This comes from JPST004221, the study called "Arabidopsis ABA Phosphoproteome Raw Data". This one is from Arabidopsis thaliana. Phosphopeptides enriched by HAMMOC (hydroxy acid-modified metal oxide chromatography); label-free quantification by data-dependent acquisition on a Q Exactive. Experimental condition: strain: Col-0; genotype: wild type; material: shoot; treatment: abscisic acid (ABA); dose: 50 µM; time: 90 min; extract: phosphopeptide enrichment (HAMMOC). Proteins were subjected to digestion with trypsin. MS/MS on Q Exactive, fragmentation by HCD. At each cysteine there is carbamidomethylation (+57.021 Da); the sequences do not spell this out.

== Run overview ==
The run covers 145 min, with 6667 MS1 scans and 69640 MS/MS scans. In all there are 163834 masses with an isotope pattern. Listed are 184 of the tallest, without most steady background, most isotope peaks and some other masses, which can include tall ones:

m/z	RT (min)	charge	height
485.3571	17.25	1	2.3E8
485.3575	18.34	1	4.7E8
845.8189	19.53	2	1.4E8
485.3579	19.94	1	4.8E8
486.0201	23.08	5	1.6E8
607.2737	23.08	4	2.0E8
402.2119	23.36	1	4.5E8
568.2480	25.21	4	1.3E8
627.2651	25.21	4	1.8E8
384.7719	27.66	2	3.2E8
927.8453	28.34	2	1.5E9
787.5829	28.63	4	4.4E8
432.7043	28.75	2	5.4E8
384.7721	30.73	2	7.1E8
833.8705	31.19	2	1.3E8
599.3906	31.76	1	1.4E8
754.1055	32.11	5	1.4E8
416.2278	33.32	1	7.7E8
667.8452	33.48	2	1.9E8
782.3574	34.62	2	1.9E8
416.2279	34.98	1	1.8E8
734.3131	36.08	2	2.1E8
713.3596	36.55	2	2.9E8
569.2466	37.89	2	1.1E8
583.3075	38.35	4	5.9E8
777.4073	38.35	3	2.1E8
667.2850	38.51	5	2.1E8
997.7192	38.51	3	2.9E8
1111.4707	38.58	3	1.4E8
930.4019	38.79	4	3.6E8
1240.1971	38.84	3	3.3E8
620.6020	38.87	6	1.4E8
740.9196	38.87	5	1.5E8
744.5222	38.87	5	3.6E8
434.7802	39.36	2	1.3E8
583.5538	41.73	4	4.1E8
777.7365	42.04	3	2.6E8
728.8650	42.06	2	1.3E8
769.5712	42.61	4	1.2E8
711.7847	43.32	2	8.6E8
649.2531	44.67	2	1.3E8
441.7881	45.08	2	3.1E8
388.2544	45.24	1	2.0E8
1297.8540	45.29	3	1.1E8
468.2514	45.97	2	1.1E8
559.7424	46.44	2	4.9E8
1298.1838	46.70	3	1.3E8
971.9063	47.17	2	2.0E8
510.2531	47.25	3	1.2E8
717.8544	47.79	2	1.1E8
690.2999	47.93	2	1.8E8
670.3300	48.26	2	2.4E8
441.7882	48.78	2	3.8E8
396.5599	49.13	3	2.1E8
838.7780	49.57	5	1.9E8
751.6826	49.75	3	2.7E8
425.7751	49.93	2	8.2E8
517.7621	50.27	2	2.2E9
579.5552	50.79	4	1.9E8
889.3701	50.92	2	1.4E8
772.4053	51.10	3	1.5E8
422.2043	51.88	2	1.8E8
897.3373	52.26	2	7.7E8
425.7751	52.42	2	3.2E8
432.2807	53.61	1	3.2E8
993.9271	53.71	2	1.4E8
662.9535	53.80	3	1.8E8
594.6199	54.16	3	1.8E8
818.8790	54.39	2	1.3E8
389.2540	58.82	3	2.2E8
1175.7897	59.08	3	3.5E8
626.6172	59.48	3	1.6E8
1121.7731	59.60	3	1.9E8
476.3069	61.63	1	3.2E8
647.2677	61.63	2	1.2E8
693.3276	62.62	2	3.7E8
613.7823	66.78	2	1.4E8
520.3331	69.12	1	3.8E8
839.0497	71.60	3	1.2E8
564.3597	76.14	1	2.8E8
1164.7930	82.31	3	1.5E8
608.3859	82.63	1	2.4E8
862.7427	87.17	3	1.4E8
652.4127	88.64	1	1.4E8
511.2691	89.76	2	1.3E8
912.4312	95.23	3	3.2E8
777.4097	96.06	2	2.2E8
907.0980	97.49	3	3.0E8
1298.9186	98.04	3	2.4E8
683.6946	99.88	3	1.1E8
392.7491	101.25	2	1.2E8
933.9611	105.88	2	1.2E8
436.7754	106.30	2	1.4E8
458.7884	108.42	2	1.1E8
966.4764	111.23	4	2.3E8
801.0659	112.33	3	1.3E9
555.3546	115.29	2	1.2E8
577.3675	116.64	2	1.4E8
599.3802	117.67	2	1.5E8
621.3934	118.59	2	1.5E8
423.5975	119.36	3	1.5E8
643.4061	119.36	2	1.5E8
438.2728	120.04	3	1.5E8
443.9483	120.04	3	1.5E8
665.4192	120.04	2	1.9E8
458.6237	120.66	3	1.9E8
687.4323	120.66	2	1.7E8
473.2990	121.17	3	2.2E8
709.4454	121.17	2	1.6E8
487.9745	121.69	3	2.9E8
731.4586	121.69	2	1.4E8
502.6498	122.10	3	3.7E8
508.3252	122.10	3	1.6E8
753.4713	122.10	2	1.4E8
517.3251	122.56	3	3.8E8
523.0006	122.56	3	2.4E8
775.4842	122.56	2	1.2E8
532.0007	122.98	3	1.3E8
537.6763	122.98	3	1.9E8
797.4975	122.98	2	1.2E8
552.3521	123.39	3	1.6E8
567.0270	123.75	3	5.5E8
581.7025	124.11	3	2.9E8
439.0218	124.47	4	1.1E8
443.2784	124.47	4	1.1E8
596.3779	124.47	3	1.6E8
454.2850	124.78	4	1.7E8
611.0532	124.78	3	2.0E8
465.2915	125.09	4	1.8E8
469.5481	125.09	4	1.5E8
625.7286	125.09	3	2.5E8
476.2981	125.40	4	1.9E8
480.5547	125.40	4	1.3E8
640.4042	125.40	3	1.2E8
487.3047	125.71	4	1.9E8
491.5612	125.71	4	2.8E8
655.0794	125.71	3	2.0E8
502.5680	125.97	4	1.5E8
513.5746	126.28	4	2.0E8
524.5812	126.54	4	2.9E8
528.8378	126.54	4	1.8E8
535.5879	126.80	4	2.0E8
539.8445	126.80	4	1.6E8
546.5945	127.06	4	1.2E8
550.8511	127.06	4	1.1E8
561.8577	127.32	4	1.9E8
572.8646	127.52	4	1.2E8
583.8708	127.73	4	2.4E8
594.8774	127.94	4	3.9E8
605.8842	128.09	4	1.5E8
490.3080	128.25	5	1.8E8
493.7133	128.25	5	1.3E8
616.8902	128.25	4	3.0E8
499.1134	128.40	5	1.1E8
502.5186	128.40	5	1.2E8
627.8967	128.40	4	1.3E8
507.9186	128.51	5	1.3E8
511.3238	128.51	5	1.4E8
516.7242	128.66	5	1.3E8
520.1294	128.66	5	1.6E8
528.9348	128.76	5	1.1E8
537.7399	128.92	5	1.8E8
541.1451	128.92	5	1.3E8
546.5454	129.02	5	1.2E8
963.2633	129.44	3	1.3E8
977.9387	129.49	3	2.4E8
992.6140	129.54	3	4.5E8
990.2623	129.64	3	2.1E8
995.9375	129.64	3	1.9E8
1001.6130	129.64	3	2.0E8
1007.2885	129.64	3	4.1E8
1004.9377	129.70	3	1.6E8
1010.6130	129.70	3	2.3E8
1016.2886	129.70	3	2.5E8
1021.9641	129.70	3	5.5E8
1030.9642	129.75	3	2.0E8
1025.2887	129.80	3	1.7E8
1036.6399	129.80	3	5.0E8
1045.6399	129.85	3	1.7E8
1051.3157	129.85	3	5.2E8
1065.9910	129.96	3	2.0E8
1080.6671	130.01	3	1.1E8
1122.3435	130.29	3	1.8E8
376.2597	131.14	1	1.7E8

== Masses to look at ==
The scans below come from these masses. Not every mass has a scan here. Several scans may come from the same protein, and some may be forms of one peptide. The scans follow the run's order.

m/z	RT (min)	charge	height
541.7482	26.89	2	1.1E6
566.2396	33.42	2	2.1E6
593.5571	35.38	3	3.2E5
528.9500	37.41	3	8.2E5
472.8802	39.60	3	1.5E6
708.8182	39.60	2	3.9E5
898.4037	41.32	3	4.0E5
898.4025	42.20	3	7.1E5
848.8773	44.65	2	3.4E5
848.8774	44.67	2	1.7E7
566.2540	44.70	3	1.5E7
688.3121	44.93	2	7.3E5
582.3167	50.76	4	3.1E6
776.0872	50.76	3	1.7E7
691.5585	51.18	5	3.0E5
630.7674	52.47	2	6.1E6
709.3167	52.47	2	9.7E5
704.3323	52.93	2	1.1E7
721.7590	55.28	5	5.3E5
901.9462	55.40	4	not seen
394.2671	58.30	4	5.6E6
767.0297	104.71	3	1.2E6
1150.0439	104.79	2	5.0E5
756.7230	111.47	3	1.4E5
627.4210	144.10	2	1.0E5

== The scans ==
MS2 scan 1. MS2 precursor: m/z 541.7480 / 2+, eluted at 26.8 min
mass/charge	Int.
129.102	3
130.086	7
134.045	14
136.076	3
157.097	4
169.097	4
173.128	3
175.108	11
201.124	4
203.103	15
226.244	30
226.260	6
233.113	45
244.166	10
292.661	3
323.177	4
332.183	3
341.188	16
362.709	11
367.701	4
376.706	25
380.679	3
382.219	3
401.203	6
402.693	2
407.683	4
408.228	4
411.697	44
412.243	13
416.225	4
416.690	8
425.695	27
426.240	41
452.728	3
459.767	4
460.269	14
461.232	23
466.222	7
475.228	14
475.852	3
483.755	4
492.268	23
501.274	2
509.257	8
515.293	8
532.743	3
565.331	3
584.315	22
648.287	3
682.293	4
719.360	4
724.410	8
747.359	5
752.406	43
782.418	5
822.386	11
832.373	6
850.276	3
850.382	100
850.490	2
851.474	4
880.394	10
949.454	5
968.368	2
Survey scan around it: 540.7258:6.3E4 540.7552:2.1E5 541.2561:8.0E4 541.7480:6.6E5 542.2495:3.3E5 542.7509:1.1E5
Fragment matches: 850.382 -> b8 | 233.113 -> y2 | 752.406 -> b8-H3PO4 | 426.240 -> b9-H3PO4^2+ | 425.695 -> b8^2+ | 376.706 -> b8-H3PO4^2+ | 584.315 -> b6-H3PO4 | 341.188 -> b7-H3PO4^2+ | 203.103 -> b2 | 134.045 -> y1 | 475.228 -> b9^2+ | 175.108 -> a2 | 822.386 -> a8 | 880.394 -> y8 | 515.293 -> b5 | 416.690 -> b8-H2O^2+ | 466.222 -> b9-H2O^2+ | 401.203 -> y4 | 832.373 -> b8-H2O | 949.454 -> b9 | 782.418 -> y8-H3PO4 | 416.225 -> b4 | 682.293 -> b6 | 169.097 -> internal PA | 851.474 -> b9-H3PO4 | 532.743 -> parent-H2O^2+ | 292.661 -> b6-H3PO4^2+
Candidate sequences:
1) TTGRVS(ph)PAVD | near certain, 99%

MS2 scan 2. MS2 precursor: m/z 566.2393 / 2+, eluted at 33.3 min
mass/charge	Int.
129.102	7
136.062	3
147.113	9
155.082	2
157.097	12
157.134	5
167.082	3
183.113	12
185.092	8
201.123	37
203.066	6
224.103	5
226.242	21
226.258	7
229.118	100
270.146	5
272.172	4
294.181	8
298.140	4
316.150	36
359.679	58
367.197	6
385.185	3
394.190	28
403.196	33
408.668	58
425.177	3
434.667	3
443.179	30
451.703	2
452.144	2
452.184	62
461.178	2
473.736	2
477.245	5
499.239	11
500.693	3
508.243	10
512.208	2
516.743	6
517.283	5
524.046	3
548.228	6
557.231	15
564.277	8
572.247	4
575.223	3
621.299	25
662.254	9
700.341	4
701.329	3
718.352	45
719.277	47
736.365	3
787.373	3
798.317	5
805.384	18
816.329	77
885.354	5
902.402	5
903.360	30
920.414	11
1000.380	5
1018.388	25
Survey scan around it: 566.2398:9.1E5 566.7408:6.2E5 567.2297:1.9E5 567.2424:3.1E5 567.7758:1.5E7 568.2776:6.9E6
Fragment matches: 229.118 -> b2 | 816.329 -> y7 | 452.184 -> y8^2+ | 408.668 -> y7^2+ | 359.679 -> y7-H3PO4^2+ | 719.277 -> y6 | 718.352 -> y7-H3PO4 | 201.123 -> a2 | 316.150 -> b3 | 403.196 -> y8-H3PO4^2+ | 903.360 -> y8 | 443.179 -> y8-H2O^2+ | 1018.388 -> y9 | 621.299 -> y6-H3PO4 | 805.384 -> y8-H3PO4 | 557.231 -> parent-H2O^2+ | 157.097 -> internal SP-CO | 920.414 -> y9-H3PO4 | 662.254 -> y5 | 147.113 -> y1 | 185.092 -> internal SP | 294.181 -> y2 | 564.277 -> y5-H3PO4 | 129.102 -> y1-H2O | 203.066 -> internal DS | 798.317 -> y7-H2O | 477.245 -> y4-H3PO4 | 885.354 -> y8-H2O | 1000.380 -> y9-H2O | 298.140 -> b3-H2O | 500.693 -> y9-H2O^2+ | 575.223 -> y4 | 167.082 -> internal SP-H2O | 155.082 -> internal PG | 461.178 -> y3
Candidate sequences:
1) LDSPGSNS(ph)FK | near certain, 99%

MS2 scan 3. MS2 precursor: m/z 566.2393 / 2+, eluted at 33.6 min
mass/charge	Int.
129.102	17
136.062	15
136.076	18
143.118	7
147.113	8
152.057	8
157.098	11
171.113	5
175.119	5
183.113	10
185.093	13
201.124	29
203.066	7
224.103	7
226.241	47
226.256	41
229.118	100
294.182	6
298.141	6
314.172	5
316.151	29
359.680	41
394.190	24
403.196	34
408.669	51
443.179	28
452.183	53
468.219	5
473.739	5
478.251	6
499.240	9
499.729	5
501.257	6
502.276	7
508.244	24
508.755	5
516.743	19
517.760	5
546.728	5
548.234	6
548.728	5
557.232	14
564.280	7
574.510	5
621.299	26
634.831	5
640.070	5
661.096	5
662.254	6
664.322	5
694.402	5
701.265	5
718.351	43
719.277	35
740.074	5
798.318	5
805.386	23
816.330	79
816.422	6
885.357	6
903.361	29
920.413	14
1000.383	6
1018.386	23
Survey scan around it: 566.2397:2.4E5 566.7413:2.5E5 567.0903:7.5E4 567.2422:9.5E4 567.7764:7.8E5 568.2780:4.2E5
The same precursor as scan 2 and at about the same time. Recurring here: that scan's y2, y5, y6, y7, y7^2+, y8, y8^2+ and y9.
Fragment matches: 229.118 -> b2 | 816.330 -> y7 | 452.183 -> y8^2+ | 408.669 -> y7^2+ | 718.351 -> y7-H3PO4 | 359.680 -> y7-H3PO4^2+ | 719.277 -> y6 | 403.196 -> y8-H3PO4^2+ | 903.361 -> y8 | 201.124 -> a2 | 316.151 -> b3 | 443.179 -> y8-H2O^2+ | 621.299 -> y6-H3PO4 | 1018.386 -> y9 | 805.386 -> y8-H3PO4 | 129.102 -> y1-H2O | 920.413 -> y9-H3PO4 | 557.232 -> parent-H2O^2+ | 185.093 -> internal SP | 157.098 -> internal SP-CO | 147.113 -> y1 | 564.280 -> y5-H3PO4 | 203.066 -> internal DS | 662.254 -> y5 | 294.182 -> y2 | 1000.383 -> y9-H2O | 885.357 -> y8-H2O | 298.141 -> b3-H2O | 701.265 -> y6-H2O | 798.318 -> y7-H2O
Candidate sequences:
1) LDSPGSNS(ph)FK | likely, 80%
2) LDSPGS(ph)NSFK | long shot, 20%
Positional isomers that this scan does not fully resolve.

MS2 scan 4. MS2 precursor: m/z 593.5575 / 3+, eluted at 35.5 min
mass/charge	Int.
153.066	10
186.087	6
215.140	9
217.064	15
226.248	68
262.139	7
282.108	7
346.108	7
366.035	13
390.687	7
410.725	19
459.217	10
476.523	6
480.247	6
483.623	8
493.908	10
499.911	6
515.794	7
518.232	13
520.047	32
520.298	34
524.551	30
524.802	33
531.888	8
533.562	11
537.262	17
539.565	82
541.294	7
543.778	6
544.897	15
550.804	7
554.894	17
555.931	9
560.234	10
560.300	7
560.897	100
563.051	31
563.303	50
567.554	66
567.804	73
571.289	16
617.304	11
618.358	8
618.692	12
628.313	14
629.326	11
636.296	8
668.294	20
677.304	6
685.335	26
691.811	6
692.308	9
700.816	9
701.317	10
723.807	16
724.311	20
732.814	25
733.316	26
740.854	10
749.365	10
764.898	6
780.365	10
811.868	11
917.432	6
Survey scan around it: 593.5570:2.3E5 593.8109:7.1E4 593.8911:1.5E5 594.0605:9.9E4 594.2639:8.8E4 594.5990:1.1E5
Fragment matches: 560.897 -> parent-H3PO4^3+ | 733.316 -> y12^2+ isotope | 732.814 -> y12^2+ | 724.311 -> y12-NH3^2+ | 668.294 -> y11^2+ | 537.262 -> y9^2+ | 723.807 -> y12-H2O^2+ | 217.064 -> b2-H3PO4 | 617.304 -> y5 | 701.317 -> y12-CH4SO^2+ isotope | 459.217 -> y7^2+ | 780.365 -> y6 | 700.816 -> y12-CH4SO^2+ | 636.296 -> y11-CH4SO^2+ | 262.139 -> y2 | 390.687 -> y6^2+ | 346.108 -> b3-H3PO4 | 480.247 -> y4 | 917.432 -> y7
Candidate sequences:
1) S(ph)M(ox)EM(ox)DGVHYHFADK | near certain, 99%

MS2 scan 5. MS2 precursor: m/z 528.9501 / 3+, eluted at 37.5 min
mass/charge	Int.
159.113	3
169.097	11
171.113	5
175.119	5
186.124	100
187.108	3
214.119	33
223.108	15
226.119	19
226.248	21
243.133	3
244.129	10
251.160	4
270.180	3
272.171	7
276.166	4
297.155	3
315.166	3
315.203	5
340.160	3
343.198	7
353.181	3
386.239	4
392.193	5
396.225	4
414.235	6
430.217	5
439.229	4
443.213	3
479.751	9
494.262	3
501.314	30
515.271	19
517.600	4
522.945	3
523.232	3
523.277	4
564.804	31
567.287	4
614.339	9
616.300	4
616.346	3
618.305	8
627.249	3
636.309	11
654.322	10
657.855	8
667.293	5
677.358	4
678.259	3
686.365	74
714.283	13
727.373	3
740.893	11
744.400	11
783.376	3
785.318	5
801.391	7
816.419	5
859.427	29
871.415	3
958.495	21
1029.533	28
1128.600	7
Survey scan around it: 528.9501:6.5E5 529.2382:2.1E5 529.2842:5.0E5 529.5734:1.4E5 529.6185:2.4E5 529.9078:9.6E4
Fragment matches: 186.124 -> a2 | 686.365 -> y13^2+ | 214.119 -> b2 | 564.804 -> y10^2+ | 501.314 -> y4 | 859.427 -> y7 | 1029.533 -> y9 | 958.495 -> y8 | 226.119 -> internal VGS-H2O | 515.271 -> y9^2+ | 744.400 -> y6 | 169.097 -> internal SV-H2O | 244.129 -> internal VGS | 614.339 -> y11^2+ | 479.751 -> y8^2+ | 657.855 -> y12^2+ | 343.198 -> internal VGSV | 1128.600 -> y10 | 175.119 -> y1 | 430.217 -> y7^2+ | 171.113 -> internal VA | 523.277 -> parent-NH3^3+ | 251.160 -> y4^2+ | 439.229 -> b5-H2O | 677.358 -> y13-H2O^2+ | 276.166 -> y2 | 270.180 -> internal VVA | 616.346 -> y5 | 340.160 -> b4-H2O | 522.945 -> parent-H2O^3+ | 187.108 -> internal SV | 727.373 -> y6-NH3 | 159.113 -> internal SV-CO
Candidate sequences:
1) NVGSVVAVDQDPKTR | near certain, 99%

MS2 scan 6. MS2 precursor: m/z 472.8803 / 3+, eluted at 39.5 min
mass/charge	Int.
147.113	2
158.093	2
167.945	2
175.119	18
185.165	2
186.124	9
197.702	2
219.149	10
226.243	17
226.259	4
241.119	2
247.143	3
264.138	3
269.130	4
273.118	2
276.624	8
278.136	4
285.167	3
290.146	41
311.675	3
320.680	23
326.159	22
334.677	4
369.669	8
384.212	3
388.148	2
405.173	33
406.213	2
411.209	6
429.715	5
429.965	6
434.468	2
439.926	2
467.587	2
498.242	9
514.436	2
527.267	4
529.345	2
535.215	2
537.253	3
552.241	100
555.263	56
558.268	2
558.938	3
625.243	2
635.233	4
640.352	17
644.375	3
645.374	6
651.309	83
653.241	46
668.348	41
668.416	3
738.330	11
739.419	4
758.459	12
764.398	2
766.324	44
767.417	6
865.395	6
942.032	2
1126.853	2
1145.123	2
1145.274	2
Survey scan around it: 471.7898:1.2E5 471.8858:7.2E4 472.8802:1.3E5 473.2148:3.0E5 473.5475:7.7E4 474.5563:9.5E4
Fragment matches: 552.241 -> y4 | 651.309 -> y5 | 555.263 -> b6-H3PO4 | 653.241 -> b6 | 766.324 -> b7 | 290.146 -> y2 | 668.348 -> b7-H3PO4 | 405.173 -> y3 | 326.159 -> y5^2+ | 175.119 -> y1 | 738.330 -> a7 | 219.149 -> internal VF-CO | 498.242 -> b5-H3PO4 | 276.624 -> y4^2+ | 865.395 -> b8 | 767.417 -> b8-H3PO4 | 411.209 -> y7^2+ | 334.677 -> b7-H3PO4^2+ | 278.136 -> b6-H3PO4^2+ | 635.233 -> b6-H2O | 247.143 -> internal VF | 384.212 -> b8-H3PO4^2+ | 285.167 -> b2 | 764.398 -> y6 | 388.148 -> y3-NH3 | 273.118 -> y2-NH3 | 158.093 -> y1-NH3 | 535.215 -> y4-NH3 | 625.243 -> a6
Candidate sequences:
1) RQGS(ph)SGIVFDDR | very likely, 90%
2) RQGSS(ph)GIVFDDR | long shot, 10%
Positional isomers that this scan does not fully resolve.

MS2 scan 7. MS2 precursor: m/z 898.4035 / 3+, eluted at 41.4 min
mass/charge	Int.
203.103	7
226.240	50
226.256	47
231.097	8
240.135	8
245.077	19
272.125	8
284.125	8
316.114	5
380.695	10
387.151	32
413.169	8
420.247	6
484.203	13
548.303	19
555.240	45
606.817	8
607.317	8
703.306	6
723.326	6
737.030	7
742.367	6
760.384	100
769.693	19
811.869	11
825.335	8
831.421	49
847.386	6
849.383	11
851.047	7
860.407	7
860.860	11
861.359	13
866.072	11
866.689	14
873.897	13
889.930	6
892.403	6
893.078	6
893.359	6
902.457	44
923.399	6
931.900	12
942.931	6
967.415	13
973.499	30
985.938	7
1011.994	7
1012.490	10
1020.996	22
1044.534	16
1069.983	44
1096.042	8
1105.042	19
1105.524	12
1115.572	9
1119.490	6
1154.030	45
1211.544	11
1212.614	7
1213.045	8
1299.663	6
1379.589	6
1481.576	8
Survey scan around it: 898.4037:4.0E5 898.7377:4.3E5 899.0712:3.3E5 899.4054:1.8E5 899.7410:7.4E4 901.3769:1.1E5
Fragment matches: 760.384 -> y8 | 831.421 -> y9 | 1154.030 -> y25^2+ | 555.240 -> b6 | 1069.983 -> y23^2+ | 902.457 -> y10 | 387.151 -> b4 | 973.499 -> y11 | 1020.996 -> y23-H3PO4^2+ | 1105.042 -> y25-H3PO4^2+ | 548.303 -> y6 | 245.077 -> internal ED | 1044.534 -> y12 | 484.203 -> b5 | 967.415 -> b21^2+ | 861.359 -> b18^2+ isotope | 931.900 -> b20^2+ | 811.869 -> b18-H3PO4^2+ | 860.860 -> b18^2+ | 1211.544 -> y26^2+ | 380.695 -> y8^2+ | 1115.572 -> y13 | 272.125 -> b3 | 240.135 -> internal APA | 607.317 -> y14^2+ isotope | 413.169 -> internal AEDP | 284.125 -> internal DPA | 825.335 -> b17^2+ | 1481.576 -> b15 | 606.817 -> y14^2+ | 1212.614 -> y14 | 985.938 -> y21^2+ | 851.047 -> y27^3+ | 892.403 -> parent-H2O^3+ | 742.367 -> y8-H2O | 847.386 -> b19-H3PO4^2+ | 420.247 -> y4 | 723.326 -> b8 | 1299.663 -> y15 | 316.114 -> internal AED
Candidate sequences:
1) AAEDPAPAS(ph)SSSKDSPAAAAAPDGATATK | long shot, 25%
2) AAEDPAPASSSS(ph)KDSPAAAAAPDGATATK | long shot, 25%
3) AAEDPAPASS(ph)SSKDSPAAAAAPDGATATK | long shot, 20%
4) AAEDPAPASSS(ph)SKDSPAAAAAPDGATATK | long shot, 20%
Positional isomers that this scan does not fully resolve.

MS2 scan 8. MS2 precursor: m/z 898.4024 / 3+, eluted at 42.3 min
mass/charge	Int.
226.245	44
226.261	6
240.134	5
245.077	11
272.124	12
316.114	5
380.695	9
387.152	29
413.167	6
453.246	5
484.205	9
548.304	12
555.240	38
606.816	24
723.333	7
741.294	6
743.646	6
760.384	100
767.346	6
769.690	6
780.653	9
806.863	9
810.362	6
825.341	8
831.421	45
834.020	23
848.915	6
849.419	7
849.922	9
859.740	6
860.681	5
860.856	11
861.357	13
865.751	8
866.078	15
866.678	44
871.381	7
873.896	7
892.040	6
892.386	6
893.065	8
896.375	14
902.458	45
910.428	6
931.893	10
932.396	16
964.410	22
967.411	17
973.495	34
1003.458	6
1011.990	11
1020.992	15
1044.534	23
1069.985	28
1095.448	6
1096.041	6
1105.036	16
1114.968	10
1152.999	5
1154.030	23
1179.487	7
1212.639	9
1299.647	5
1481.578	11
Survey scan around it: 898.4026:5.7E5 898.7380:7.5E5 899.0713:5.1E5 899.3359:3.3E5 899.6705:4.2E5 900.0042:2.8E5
Fragment matches: 760.384 -> y8 | 831.421 -> y9 | 902.458 -> y10 | 555.240 -> b6 | 973.495 -> y11 | 387.152 -> b4 | 1069.985 -> y23^2+ | 606.816 -> y14^2+ | 1044.534 -> y12 | 1154.030 -> y25^2+ | 967.411 -> b21^2+ | 1105.036 -> y25-H3PO4^2+ | 932.396 -> b20^2+ isotope | 1020.992 -> y23-H3PO4^2+ | 866.078 -> parent-H3PO4^3+ isotope | 896.375 -> b19^2+ | 861.357 -> b18^2+ isotope | 548.304 -> y6 | 272.124 -> b3 | 1481.578 -> b15 | 860.856 -> b18^2+ | 245.077 -> internal ED | 931.893 -> b20^2+ | 380.695 -> y8^2+ | 484.205 -> b5 | 849.922 -> y19-H3PO4^2+ | 865.751 -> parent-H3PO4^3+ | 825.341 -> b17^2+ | 723.333 -> b8 | 1179.487 -> b26-NH3^2+ | 741.294 -> b15^2+ | 810.362 -> b9 | 413.167 -> internal AEDP | 1299.647 -> y15 | 240.134 -> internal APA | 453.246 -> internal PAAAAA | 316.114 -> internal AED
Candidate sequences:
1) AAEDPAPASSSS(ph)KDSPAAAAAPDGATATK | toss-up, 40%
2) AAEDPAPASSS(ph)SKDSPAAAAAPDGATATK | long shot, 35%
3) AAEDPAPASSSSKDS(ph)PAAAAAPDGATATK | long shot, 15%
4) AAEDPAPASS(ph)SSKDSPAAAAAPDGATATK | long shot, 5%
Positional isomers that this scan does not fully resolve.

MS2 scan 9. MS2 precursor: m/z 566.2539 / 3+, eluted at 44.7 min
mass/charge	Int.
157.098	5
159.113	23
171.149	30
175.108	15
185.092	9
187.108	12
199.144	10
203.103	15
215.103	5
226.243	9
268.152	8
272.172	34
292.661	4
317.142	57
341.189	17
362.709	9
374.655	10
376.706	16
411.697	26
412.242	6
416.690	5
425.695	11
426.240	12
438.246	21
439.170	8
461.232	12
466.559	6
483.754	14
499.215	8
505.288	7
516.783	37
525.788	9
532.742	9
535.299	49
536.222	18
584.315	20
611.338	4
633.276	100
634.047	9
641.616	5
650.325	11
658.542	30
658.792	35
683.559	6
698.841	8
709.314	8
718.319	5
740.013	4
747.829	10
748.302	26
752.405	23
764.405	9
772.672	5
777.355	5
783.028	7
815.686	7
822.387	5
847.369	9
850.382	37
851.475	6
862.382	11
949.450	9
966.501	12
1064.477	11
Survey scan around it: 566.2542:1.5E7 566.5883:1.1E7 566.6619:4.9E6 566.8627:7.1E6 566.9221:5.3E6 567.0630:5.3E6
Compared with scan 1, this peptide measures about 614.26 Da heavier. The peaks in common include that scan's b2, b8, b8^2+ and b9. Shifted by that mass: scan 1's y1 to 748.302 (y6 here), y2 to 847.369 (y7 here).
Fragment matches: 633.276 -> y5 | 317.142 -> y5^2+ | 535.299 -> y5-H3PO4 | 850.382 -> b8 | 272.172 -> y2 | 748.302 -> y6 | 752.405 -> b8-H3PO4 | 438.246 -> y4-H3PO4 | 584.315 -> b6-H3PO4 | 536.222 -> y4 | 341.189 -> y3-H3PO4 | 376.706 -> b8-H3PO4^2+ | 175.108 -> a2 | 203.103 -> b2 | 483.754 -> b10-H3PO4^2+ | 187.108 -> internal VD-CO | 426.240 -> b9-H3PO4^2+ | 966.501 -> b10-H3PO4 | 425.695 -> b8^2+ | 1064.477 -> b10 | 650.325 -> y6-H3PO4 | 747.829 -> y13^2+ | 374.655 -> y6^2+ | 847.369 -> y7 | 185.092 -> b2-H2O | 949.450 -> b9 | 532.742 -> b10^2+ | 439.170 -> y3 | 268.152 -> y5-H3PO4^2+ | 698.841 -> y13-H3PO4^2+ | 851.475 -> b9-H3PO4 | 416.690 -> b8-H2O^2+ | 215.103 -> internal VD | 822.387 -> a8 | 292.661 -> b6-H3PO4^2+
Candidate sequences:
1) TTGRVS(ph)PAVDPPS(ph)PR | near certain, 99%

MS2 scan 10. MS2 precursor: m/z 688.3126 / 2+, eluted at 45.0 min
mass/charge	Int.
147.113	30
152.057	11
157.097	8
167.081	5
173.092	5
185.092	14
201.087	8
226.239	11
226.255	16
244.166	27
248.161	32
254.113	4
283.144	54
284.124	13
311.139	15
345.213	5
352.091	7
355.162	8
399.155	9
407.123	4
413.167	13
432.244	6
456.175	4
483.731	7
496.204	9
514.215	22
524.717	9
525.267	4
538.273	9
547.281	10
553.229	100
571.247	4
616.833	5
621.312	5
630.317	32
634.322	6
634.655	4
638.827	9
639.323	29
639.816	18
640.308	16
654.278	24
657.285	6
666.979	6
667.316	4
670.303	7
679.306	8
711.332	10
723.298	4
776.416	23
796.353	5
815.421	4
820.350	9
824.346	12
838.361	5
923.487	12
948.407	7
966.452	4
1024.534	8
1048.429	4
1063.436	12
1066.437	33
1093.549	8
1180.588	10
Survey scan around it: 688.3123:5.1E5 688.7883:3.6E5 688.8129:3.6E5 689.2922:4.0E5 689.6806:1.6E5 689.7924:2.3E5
Fragment matches: 147.113 -> y1 | 639.323 -> parent-H3PO4^2+ | 244.166 -> y2 | 776.416 -> y8 | 185.092 -> b2 | 923.487 -> y9 | 547.281 -> y11-H3PO4^2+ | 1180.588 -> y12-H3PO4 | 157.097 -> a2 | 1093.549 -> y11-H3PO4 | 1024.534 -> y10 | 679.306 -> parent-H2O^2+ | 355.162 -> b4-H3PO4 | 352.091 -> b3 | 432.244 -> y4 | 345.213 -> y3 | 167.081 -> b2-H2O | 254.113 -> b3-H3PO4
Candidate sequences:
1) PSS(ph)TFSGTVSTPK | very likely, 95%

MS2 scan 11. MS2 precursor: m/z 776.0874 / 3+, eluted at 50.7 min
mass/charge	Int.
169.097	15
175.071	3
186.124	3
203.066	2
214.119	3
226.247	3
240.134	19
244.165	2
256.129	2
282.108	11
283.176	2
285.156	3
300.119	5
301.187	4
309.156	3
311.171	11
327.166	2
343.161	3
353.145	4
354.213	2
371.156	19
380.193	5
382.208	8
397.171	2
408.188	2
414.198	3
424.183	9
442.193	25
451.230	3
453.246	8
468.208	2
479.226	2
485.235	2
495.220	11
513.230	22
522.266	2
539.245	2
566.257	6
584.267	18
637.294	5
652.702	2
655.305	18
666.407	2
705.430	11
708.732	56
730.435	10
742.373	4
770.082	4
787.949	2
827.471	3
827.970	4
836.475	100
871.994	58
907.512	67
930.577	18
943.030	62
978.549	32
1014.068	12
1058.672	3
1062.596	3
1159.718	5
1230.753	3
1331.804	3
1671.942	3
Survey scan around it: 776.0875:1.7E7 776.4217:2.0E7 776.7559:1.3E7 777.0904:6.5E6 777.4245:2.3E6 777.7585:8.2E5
Fragment matches: 836.475 -> y17^2+ | 907.512 -> y19^2+ | 943.030 -> y20^2+ | 871.994 -> y18^2+ | 708.732 -> y23^3+ | 978.549 -> y21^2+ | 442.193 -> b5 | 513.230 -> b6 | 371.156 -> b4 | 240.134 -> internal PAA | 655.305 -> b8 | 584.267 -> b7 | 930.577 -> y9 | 169.097 -> internal PA | 1014.068 -> y22^2+ | 705.430 -> y7 | 311.171 -> internal PAAA | 495.220 -> b6-H2O | 282.108 -> b3-H2O | 730.435 -> y15^2+ | 424.183 -> b5-H2O | 453.246 -> internal PAAAAA | 382.208 -> internal PAAAA | 566.257 -> b7-H2O | 300.119 -> b3 | 1159.718 -> y11 | 637.294 -> b8-H2O | 353.145 -> b4-H2O | 301.187 -> y3 | 770.082 -> parent-H2O^3+ | 827.970 -> y17-H2O^2+ isotope | 1062.596 -> y23^2+ | 414.198 -> a5 | 214.119 -> internal AAA | 1058.672 -> y10 | 343.161 -> a4 | 175.071 -> a2 | 1331.804 -> y13 | 827.471 -> y17-H2O^2+ | 285.156 -> internal AAAA | 1230.753 -> y12 | 1671.942 -> y17 | 283.176 -> y3-H2O | 203.066 -> b2 | 666.407 -> y13^2+ | 244.165 -> y2 | 327.166 -> internal SPAA | 485.235 -> a6 | 787.949 -> y16^2+ | 256.129 -> internal SPA
Candidate sequences:
1) DSPAAAAAPDGATATKPKPPPIGPK | near certain, 99%

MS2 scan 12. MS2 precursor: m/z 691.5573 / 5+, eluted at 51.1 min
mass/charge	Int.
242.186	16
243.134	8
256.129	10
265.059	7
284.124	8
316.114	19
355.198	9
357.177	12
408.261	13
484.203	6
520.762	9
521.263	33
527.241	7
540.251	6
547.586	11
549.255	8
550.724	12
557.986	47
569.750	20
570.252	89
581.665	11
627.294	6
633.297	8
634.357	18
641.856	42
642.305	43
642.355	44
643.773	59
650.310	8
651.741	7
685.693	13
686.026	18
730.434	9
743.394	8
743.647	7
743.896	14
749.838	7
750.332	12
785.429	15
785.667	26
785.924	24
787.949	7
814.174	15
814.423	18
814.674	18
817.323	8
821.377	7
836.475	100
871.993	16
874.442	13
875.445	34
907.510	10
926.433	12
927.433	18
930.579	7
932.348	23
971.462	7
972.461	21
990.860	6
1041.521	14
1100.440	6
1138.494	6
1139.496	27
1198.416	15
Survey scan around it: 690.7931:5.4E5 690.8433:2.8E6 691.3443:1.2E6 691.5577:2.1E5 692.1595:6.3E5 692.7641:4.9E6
Relative to scan 11, the neutral mass is about 1127.51 Da heavier. The peaks in common include that scan's y9, y15^2+, y16^2+, y17^2+, y18^2+ and y19^2+.
Fragment matches: 836.475 -> y17^2+ | 557.986 -> y17^3+ | 316.114 -> b3 | 871.993 -> y18^2+ | 581.665 -> y18^3+ | 907.510 -> y19^2+ | 256.129 -> internal PAS | 730.434 -> y15^2+ | 284.124 -> internal DPA | 930.579 -> y9 | 749.838 -> b16^2+ | 787.949 -> y16^2+ | 484.203 -> b5 | 990.860 -> y32^3+
Candidate sequences:
1) AEDPAPASSSSKDSPAAAAAPDGATATKPKPPPIGPK | very likely, 90%

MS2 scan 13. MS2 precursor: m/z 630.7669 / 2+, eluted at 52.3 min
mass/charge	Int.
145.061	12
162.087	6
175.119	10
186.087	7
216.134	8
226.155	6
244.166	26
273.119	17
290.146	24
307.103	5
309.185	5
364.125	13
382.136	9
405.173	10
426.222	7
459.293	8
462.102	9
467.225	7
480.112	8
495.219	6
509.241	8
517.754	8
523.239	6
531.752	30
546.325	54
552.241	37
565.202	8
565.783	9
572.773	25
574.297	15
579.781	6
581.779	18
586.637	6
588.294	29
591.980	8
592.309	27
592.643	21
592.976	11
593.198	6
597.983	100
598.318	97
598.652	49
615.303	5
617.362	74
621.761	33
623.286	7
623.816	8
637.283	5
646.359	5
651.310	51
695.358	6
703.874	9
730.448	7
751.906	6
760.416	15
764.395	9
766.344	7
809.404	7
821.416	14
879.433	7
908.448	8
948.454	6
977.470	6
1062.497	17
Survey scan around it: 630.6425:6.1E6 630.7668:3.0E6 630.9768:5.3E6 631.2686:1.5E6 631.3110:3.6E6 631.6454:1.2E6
Relative to scan 6, the neutral mass is about 156.10 Da lighter. Shared peaks include that scan's y1, y2, y3, y4, y5 and y6.
Fragment matches: 651.310 -> y5 | 552.241 -> y4 | 621.761 -> parent-H2O^2+ | 290.146 -> y2 | 581.779 -> parent-H3PO4^2+ | 273.119 -> y2-NH3 | 821.416 -> y7 | 405.173 -> y3 | 175.119 -> y1 | 764.395 -> y6 | 480.112 -> b5-NH3 | 908.448 -> y8 | 517.754 -> y10-H3PO4^2+ | 186.087 -> b2 | 977.470 -> y9-H3PO4 | 593.198 -> b6-NH3
Candidate sequences:
1) QGS(ph)SGIVFDDR | very likely, 95%
2) QGSS(ph)GIVFDDR | long shot, 5%
Positional isomers that this scan does not fully resolve.

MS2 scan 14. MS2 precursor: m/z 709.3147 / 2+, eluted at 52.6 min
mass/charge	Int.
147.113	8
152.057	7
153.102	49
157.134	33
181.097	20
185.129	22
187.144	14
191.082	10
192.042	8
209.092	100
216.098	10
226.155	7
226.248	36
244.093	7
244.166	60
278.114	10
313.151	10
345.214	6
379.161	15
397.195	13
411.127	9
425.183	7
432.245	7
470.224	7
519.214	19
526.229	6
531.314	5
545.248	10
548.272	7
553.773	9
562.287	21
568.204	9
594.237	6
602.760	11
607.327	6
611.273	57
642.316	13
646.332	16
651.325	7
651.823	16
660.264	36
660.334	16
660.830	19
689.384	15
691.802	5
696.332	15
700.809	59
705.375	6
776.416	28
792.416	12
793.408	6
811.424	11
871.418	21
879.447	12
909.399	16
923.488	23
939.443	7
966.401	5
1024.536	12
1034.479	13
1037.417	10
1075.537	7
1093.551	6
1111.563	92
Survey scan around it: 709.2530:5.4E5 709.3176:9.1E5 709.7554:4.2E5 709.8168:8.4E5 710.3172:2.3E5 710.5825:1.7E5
Relative to scan 10, the neutral mass is about 42.00 Da heavier. Recurring here: scan 10's y1, y2, y3, y4, y8, y9 and y10.
Fragment matches: 209.092 -> b2-H3PO4 | 1111.563 -> y11 | 244.166 -> y2 | 700.809 -> parent-NH3^2+ | 776.416 -> y8 | 923.488 -> y9 | 660.830 -> parent-H3PO4^2+ isotope | 660.334 -> parent-H3PO4^2+ | 689.384 -> y7 | 1024.536 -> y10 | 147.113 -> y1 | 432.245 -> y4 | 226.155 -> y2-H2O | 1093.551 -> y11-H2O | 345.214 -> y3 | 531.314 -> y5
Candidate sequences:
1) (ac)-PS(ph)STFSGTVSTPK | very likely, 90%
2) (ac)-PSS(ph)TFSGTVSTPK | long shot, 5%
Positional isomers that this scan does not fully resolve.

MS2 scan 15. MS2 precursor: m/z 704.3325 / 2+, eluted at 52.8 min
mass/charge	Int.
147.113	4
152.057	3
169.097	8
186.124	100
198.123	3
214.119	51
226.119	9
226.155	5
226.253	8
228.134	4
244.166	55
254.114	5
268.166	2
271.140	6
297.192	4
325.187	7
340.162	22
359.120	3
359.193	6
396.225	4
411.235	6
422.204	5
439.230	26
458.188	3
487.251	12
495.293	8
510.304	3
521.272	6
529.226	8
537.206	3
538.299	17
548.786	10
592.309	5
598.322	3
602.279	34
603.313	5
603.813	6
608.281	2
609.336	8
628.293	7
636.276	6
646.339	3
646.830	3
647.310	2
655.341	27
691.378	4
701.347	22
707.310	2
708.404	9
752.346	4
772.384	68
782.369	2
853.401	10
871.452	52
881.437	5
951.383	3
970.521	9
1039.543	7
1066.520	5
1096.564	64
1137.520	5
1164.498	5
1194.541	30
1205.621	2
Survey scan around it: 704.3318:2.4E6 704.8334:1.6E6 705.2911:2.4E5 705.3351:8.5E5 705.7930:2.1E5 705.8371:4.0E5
Fragment matches: 186.124 -> a2 | 772.384 -> y7 | 1096.564 -> y11-H3PO4 | 244.166 -> y2 | 871.452 -> y8 | 214.119 -> b2 | 602.279 -> y5 | 1194.541 -> y11 | 655.341 -> parent-H3PO4^2+ | 439.230 -> b5-H3PO4 | 340.162 -> b4-H3PO4 | 701.347 -> y6 | 538.299 -> b6-H3PO4 | 487.251 -> y4 | 548.786 -> y11-H3PO4^2+ | 970.521 -> y9 | 708.404 -> b8-H3PO4 | 609.336 -> b7-H3PO4 | 1039.543 -> y10-H3PO4 | 359.193 -> y3 | 271.140 -> b3 | 636.276 -> b6 | 1137.520 -> y10 | 226.155 -> y2-H2O | 1164.498 -> b11 | 1066.520 -> b11-H3PO4 | 254.114 -> b3-NH3 | 147.113 -> y1 | 359.120 -> internal DQD | 458.188 -> internal VDQD | 537.206 -> b5 | 598.322 -> y12-H3PO4^2+ | 608.281 -> a6 | 707.310 -> b7 | 647.310 -> y12^2+
Candidate sequences:
1) NVGS(ph)VVAVDQDPK | near certain, 99%

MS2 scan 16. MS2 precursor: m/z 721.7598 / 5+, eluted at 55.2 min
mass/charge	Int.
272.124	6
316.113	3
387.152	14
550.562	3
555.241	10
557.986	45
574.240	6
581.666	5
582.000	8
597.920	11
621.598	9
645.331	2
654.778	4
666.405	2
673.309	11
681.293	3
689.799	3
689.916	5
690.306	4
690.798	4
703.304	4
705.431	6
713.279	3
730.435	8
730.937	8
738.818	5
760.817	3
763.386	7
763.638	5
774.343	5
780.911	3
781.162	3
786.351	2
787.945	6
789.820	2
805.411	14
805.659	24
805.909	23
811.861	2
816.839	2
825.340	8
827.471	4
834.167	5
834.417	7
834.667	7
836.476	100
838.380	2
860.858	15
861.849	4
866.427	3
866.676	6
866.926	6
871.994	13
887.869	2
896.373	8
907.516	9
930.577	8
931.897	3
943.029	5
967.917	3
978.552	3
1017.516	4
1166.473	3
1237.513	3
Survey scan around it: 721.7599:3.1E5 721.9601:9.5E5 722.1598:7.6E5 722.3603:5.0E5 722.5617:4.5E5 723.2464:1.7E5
Compared with scan 12, the neutral mass is about 151.01 Da heavier. The peaks in common include scan 12's y9, y15^2+, y16^2+, y17^2+, y17^3+, y18^2+, y18^3+ and y19^2+. Moved by the same mass, divided by the ion's charge: scan 12's b16^2+ to 825.340 (b17^2+ here).
Fragment matches: 836.476 -> y17^2+ | 557.986 -> y17^3+ | 860.858 -> b18^2+ | 387.152 -> b4 | 871.994 -> y18^2+ | 555.241 -> b6 | 907.516 -> y19^2+ | 730.937 -> y15^2+ isotope | 825.340 -> b17^2+ | 730.435 -> y15^2+ | 582.000 -> y18^3+ isotope | 896.373 -> b19^2+ | 930.577 -> y9 | 787.945 -> y16^2+ | 272.124 -> b3 | 705.431 -> y7 | 943.029 -> y20^2+ | 581.666 -> y18^3+ | 827.471 -> y17-H2O^2+ | 1017.516 -> y32^3+ | 931.897 -> b20^2+ | 316.113 -> internal AED | 978.552 -> y21^2+ | 666.405 -> y13^2+ | 789.820 -> b16^2+ | 887.869 -> b19-NH3^2+ | 811.861 -> b18-H3PO4^2+
Candidate sequences:
1) AAEDPAPASSSSKDS(ph)PAAAAAPDGATATKPKPPPIGPK | toss-up, 50%
2) AAEDPAPAS(ph)SSSKDSPAAAAAPDGATATKPKPPPIGPK | long shot, 10%
3) AAEDPAPASS(ph)SSKDSPAAAAAPDGATATKPKPPPIGPK | long shot, 10%
4) AAEDPAPASSS(ph)SKDSPAAAAAPDGATATKPKPPPIGPK | long shot, 10%
Positional isomers that this scan does not fully resolve.

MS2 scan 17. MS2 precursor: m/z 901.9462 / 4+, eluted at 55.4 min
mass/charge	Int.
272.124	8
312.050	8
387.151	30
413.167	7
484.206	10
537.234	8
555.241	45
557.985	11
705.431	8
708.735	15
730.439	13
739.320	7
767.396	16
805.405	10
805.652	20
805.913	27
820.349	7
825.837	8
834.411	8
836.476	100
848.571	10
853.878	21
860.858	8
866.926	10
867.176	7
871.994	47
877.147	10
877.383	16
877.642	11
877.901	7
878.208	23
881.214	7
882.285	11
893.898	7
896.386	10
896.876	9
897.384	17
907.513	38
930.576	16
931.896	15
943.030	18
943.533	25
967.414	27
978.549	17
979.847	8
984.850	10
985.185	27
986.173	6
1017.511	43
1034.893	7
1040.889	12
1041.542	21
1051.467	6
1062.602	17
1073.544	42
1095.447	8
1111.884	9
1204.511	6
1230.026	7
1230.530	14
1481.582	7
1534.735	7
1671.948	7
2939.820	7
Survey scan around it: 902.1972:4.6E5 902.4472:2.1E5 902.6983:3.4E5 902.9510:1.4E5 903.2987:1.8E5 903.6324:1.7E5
Fragment matches: 836.476 -> y17^2+ | 871.994 -> y18^2+ | 555.241 -> b6 | 1017.511 -> y32^3+ | 1073.544 -> y34^3+ | 907.513 -> y19^2+ | 387.151 -> b4 | 967.414 -> b21^2+ | 943.533 -> y20^2+ isotope | 943.030 -> y20^2+ | 1062.602 -> y23^2+ | 978.549 -> y21^2+ | 930.576 -> y9 | 708.735 -> y23^3+ | 931.896 -> b20^2+ | 730.439 -> y15^2+ | 557.985 -> y17^3+ | 896.386 -> b19^2+ | 484.206 -> b5 | 1111.884 -> y35^3+ | 272.124 -> b3 | 705.431 -> y7 | 860.858 -> b18^2+ | 537.234 -> b6-H2O | 1671.948 -> y17 | 1481.582 -> b15 | 413.167 -> internal AEDP
Candidate sequences:
1) AAEDPAPASSSSKDS(ph)PAAAAAPDGATATKPKPPPIGPK | toss-up, 45%
2) AAEDPAPASSSS(ph)KDSPAAAAAPDGATATKPKPPPIGPK | long shot, 15%
3) AAEDPAPASSS(ph)SKDSPAAAAAPDGATATKPKPPPIGPK | long shot, 10%
4) AAEDPAPAS(ph)SSSKDSPAAAAAPDGATATKPKPPPIGPK | long shot, 10%
Positional isomers that this scan does not fully resolve.

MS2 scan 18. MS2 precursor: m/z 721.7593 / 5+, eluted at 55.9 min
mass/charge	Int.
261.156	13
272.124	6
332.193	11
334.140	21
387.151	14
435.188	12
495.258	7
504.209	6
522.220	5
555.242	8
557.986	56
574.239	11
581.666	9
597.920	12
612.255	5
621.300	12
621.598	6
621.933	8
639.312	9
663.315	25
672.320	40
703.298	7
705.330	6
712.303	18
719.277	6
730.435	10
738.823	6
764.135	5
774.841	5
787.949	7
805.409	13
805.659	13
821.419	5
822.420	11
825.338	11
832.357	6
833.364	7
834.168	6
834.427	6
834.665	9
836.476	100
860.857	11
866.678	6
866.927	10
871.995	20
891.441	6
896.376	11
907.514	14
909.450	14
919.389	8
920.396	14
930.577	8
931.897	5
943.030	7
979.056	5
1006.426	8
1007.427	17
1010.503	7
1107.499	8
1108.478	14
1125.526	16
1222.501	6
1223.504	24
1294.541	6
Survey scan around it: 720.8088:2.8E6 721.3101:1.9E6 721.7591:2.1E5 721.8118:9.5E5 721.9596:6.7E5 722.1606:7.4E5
Relative to scan 12, this peptide measures about 151.01 Da heavier. The peaks in common include scan 12's y9, y15^2+, y16^2+, y17^2+, y17^3+, y18^2+, y18^3+ and y19^2+. Shifted by that mass, divided by the ion's charge: that scan's b16^2+ to 825.338 (b17^2+ here).
Fragment matches: 836.476 -> y17^2+ | 557.986 -> y17^3+ | 871.995 -> y18^2+ | 1007.427 -> b22-NH3^2+ | 387.151 -> b4 | 907.514 -> y19^2+ | 896.376 -> b19^2+ | 825.338 -> b17^2+ | 860.857 -> b18^2+ | 730.435 -> y15^2+ | 581.666 -> y18^3+ | 930.577 -> y9 | 555.242 -> b6 | 787.949 -> y16^2+ | 943.030 -> y20^2+ | 272.124 -> b3 | 931.897 -> b20^2+
Candidate sequences:
1) AAEDPAPASSSSKDS(ph)PAAAAAPDGATATKPKPPPIGPK | toss-up, 50%
2) AAEDPAPASS(ph)SSKDSPAAAAAPDGATATKPKPPPIGPK | long shot, 10%
3) AAEDPAPAS(ph)SSSKDSPAAAAAPDGATATKPKPPPIGPK | long shot, 10%
4) AAEDPAPASSS(ph)SKDSPAAAAAPDGATATKPKPPPIGPK | long shot, 10%
Positional isomers that this scan does not fully resolve.

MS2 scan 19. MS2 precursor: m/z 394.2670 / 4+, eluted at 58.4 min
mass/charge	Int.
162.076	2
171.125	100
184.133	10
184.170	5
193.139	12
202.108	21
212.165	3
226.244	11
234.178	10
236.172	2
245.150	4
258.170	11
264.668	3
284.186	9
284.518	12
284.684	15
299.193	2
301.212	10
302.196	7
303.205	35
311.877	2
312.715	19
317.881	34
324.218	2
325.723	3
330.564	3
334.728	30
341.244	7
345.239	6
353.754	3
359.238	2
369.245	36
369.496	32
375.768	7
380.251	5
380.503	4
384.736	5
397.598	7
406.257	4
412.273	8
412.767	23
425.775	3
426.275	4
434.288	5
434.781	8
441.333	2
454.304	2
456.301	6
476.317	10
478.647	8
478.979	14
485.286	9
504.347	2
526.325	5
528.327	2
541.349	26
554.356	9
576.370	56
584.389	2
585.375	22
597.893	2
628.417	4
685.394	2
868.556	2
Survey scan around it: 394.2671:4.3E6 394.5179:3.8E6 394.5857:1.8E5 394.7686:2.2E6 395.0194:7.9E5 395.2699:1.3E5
Fragment matches: none
Candidate sequences: not identified

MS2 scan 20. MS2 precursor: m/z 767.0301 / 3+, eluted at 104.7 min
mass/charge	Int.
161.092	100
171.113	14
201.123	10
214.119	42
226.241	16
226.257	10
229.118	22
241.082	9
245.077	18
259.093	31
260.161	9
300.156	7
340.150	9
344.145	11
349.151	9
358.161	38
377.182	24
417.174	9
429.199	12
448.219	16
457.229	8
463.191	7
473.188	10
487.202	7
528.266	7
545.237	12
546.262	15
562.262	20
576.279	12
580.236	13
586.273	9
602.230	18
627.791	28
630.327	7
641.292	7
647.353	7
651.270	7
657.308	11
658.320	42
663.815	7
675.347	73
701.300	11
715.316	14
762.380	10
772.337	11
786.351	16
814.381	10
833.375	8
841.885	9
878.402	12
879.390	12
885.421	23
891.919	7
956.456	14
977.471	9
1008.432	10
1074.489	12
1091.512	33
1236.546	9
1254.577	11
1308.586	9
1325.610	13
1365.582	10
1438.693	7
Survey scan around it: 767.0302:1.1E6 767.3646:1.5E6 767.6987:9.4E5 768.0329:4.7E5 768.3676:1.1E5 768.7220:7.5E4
Fragment matches: 161.092 -> y2 | 675.347 -> b6 | 214.119 -> b2 | 658.320 -> b6-NH3 | 358.161 -> internal LDE | 1091.512 -> b10 | 259.093 -> internal EE | 377.182 -> b3 | 229.118 -> internal LD | 562.262 -> b5 | 245.077 -> internal DE | 448.219 -> b4 | 956.456 -> y9-H2O | 171.113 -> internal VA | 1325.610 -> b12 | 429.199 -> internal ALDE | 1074.489 -> b10-NH3 | 545.237 -> b5-NH3 | 1254.577 -> b11 | 344.145 -> internal DEV | 473.188 -> internal DEVE | 762.380 -> b7 | 201.123 -> internal IS | 340.150 -> internal LDE-H2O | 349.151 -> internal NYA | 417.174 -> internal STNN | 1308.586 -> b12-NH3 | 977.471 -> b9 | 241.082 -> internal EE-H2O | 260.161 -> y3 | 457.229 -> internal LDEV | 1438.693 -> b13 | 300.156 -> internal ALD | 463.191 -> internal NYAN | 647.353 -> a6 | 487.202 -> internal EVEE
Candidate sequences:
1) VNYANISTNNYALDEVEEVAA | near certain, 99%

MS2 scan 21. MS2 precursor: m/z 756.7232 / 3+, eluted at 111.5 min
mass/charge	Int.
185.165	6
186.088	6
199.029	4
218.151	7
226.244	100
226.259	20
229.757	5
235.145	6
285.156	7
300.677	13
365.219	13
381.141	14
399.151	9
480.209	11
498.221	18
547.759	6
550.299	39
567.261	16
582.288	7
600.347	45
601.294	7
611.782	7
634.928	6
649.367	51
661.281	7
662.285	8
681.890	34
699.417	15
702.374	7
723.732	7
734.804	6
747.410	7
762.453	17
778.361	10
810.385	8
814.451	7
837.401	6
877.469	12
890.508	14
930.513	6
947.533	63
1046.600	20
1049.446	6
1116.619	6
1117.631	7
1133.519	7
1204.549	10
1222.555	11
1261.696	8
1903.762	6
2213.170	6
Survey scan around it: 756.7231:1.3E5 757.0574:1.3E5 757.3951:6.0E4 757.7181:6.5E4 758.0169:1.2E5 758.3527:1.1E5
Fragment matches: 947.533 -> y9 | 649.367 -> y6 | 550.299 -> y5 | 1046.600 -> y10 | 498.221 -> b5-H2O | 762.453 -> y7 | 890.508 -> y8 | 365.219 -> y3 | 1222.555 -> b13 | 1204.549 -> b13-H2O | 778.361 -> b7 | 399.151 -> b4-H2O | 1261.696 -> y13 | 285.156 -> internal VGQ | 218.151 -> y2 | 661.281 -> b6-H2O | 1133.519 -> b12-H2O | 1117.631 -> y11 | 930.513 -> y9-NH3 | 186.088 -> internal GQ
Candidate sequences:
1) EGETVYVSAASGAVGQLVGQFAK | near certain, 99%

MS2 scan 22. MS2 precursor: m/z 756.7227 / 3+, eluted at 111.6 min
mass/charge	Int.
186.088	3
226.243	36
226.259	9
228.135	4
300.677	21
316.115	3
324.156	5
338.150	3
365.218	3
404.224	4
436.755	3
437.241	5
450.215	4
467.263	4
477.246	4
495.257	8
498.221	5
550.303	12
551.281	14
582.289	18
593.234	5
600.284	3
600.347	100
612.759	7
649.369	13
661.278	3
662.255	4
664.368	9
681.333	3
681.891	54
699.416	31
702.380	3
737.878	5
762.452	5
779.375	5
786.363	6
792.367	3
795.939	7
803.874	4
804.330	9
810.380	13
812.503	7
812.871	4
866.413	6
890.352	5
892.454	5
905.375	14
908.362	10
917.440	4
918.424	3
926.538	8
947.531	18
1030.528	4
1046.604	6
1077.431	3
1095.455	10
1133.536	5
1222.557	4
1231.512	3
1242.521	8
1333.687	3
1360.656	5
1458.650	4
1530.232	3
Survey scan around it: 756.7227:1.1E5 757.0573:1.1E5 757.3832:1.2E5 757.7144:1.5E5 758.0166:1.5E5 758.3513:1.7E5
The same precursor as scan 21 and at about the same time. The peaks in common include scan 21's b13, y3, y5, y6, y7, y9 and y10.
Fragment matches: 947.531 -> y9 | 649.369 -> y6 | 550.303 -> y5 | 1046.604 -> y10 | 498.221 -> b5-H2O | 762.452 -> y7 | 1360.656 -> b15-H2O | 437.241 -> y8-NH3^2+ | 1222.557 -> b13 | 661.278 -> b6-H2O | 365.218 -> y3 | 702.380 -> y15^2+ | 918.424 -> b9-H2O | 316.115 -> b3
Candidate sequences:
1) EGETVYVSAASGAVGQLVGQFAK | very likely, 90%

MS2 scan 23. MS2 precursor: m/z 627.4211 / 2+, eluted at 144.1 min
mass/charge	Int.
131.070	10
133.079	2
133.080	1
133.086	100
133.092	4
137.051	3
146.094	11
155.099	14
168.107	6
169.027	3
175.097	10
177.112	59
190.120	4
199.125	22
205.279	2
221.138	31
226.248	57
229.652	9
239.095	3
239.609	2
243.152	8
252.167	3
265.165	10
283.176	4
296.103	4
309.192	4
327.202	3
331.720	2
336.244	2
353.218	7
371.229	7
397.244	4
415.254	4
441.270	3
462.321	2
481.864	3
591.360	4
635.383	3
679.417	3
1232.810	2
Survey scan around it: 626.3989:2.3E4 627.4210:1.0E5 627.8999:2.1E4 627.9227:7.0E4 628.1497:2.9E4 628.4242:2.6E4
Fragment matches: none
Candidate sequences: unknown

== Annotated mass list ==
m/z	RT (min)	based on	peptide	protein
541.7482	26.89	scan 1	TTGRVS(ph)PAVD	At1g15400
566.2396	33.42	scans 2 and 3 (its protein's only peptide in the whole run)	LDSPGSNS(ph)FK	DNA-directed RNA polymerase II protein (A0A178UT43) (rests on one peptide)
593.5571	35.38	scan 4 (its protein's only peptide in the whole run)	S(ph)M(ox)EM(ox)DGVHYHFADK	GK-1 (rests on one peptide)
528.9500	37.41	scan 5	NVGSVVAVDQDPKTR	PSAE1 (or a close relative)
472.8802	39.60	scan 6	RQGS(ph)SGIVFDDR (site uncertain)	At1g15400
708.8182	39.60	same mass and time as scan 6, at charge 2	RQGS(ph)SGIVFDDR (site uncertain)	At1g15400
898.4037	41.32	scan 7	AAEDPAPAS(ph)SSSKDSPAAAAAPDGATATK (site uncertain)	PSAE1
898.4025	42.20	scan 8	AAEDPAPASSSS(ph)KDSPAAAAAPDGATATK (site uncertain)	PSAE1
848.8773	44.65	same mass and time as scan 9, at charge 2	TTGRVS(ph)PAVDPPS(ph)PR	At1g15400
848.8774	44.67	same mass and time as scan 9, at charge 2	TTGRVS(ph)PAVDPPS(ph)PR	At1g15400
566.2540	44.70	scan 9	TTGRVS(ph)PAVDPPS(ph)PR	At1g15400
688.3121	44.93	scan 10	PSS(ph)TFSGTVSTPK	OEP161
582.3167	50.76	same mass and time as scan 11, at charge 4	DSPAAAAAPDGATATKPKPPPIGPK	PSAE1
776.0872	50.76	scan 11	DSPAAAAAPDGATATKPKPPPIGPK	PSAE1
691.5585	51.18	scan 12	AEDPAPASSSSKDSPAAAAAPDGATATKPKPPPIGPK	PSAE1
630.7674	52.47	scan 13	QGS(ph)SGIVFDDR (site uncertain)	At1g15400
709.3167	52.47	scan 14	(ac)-PS(ph)STFSGTVSTPK (site uncertain)	OEP161
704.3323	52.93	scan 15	NVGS(ph)VVAVDQDPK	PSAE1 (or a close relative)
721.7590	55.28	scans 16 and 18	AAEDPAPASSSSKDS(ph)PAAAAAPDGATATKPKPPPIGPK (uncertain)	PSAE1, if the peptide is right
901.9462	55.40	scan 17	AAEDPAPASSSSKDS(ph)PAAAAAPDGATATKPKPPPIGPK (only a guess)	PSAE1, if the peptide is right
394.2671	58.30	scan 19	unknown	-
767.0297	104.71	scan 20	VNYANISTNNYALDEVEEVAA	PSAE1
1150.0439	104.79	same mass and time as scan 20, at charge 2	VNYANISTNNYALDEVEEVAA	PSAE1
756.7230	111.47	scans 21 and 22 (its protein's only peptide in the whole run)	EGETVYVSAASGAVGQLVGQFAK	2-alkenal reductase [NAD(P)(+)] (Q9LFK2) (rests on one peptide)
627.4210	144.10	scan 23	unknown	-

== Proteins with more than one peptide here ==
- Scans 1, 6, 9 and 13: 4 peptides of Uncharacterized protein At1g15400 (At1g15400, Q9XI29). These scans cover residues 13-24 and 95-109 of its 148 residues.
- Scans 5, 7, 8, 11, 12, 15 and 20: 6 peptides of Photosystem I reaction center subunit IV A, chloroplastic (PSAE1, Q9S831). These scans cover residues 45-82, 99-113 and 123-143 of its 143 residues. 2 of the peptides could also come from a close relative. Scans 16, 17 and 18 may belong here too.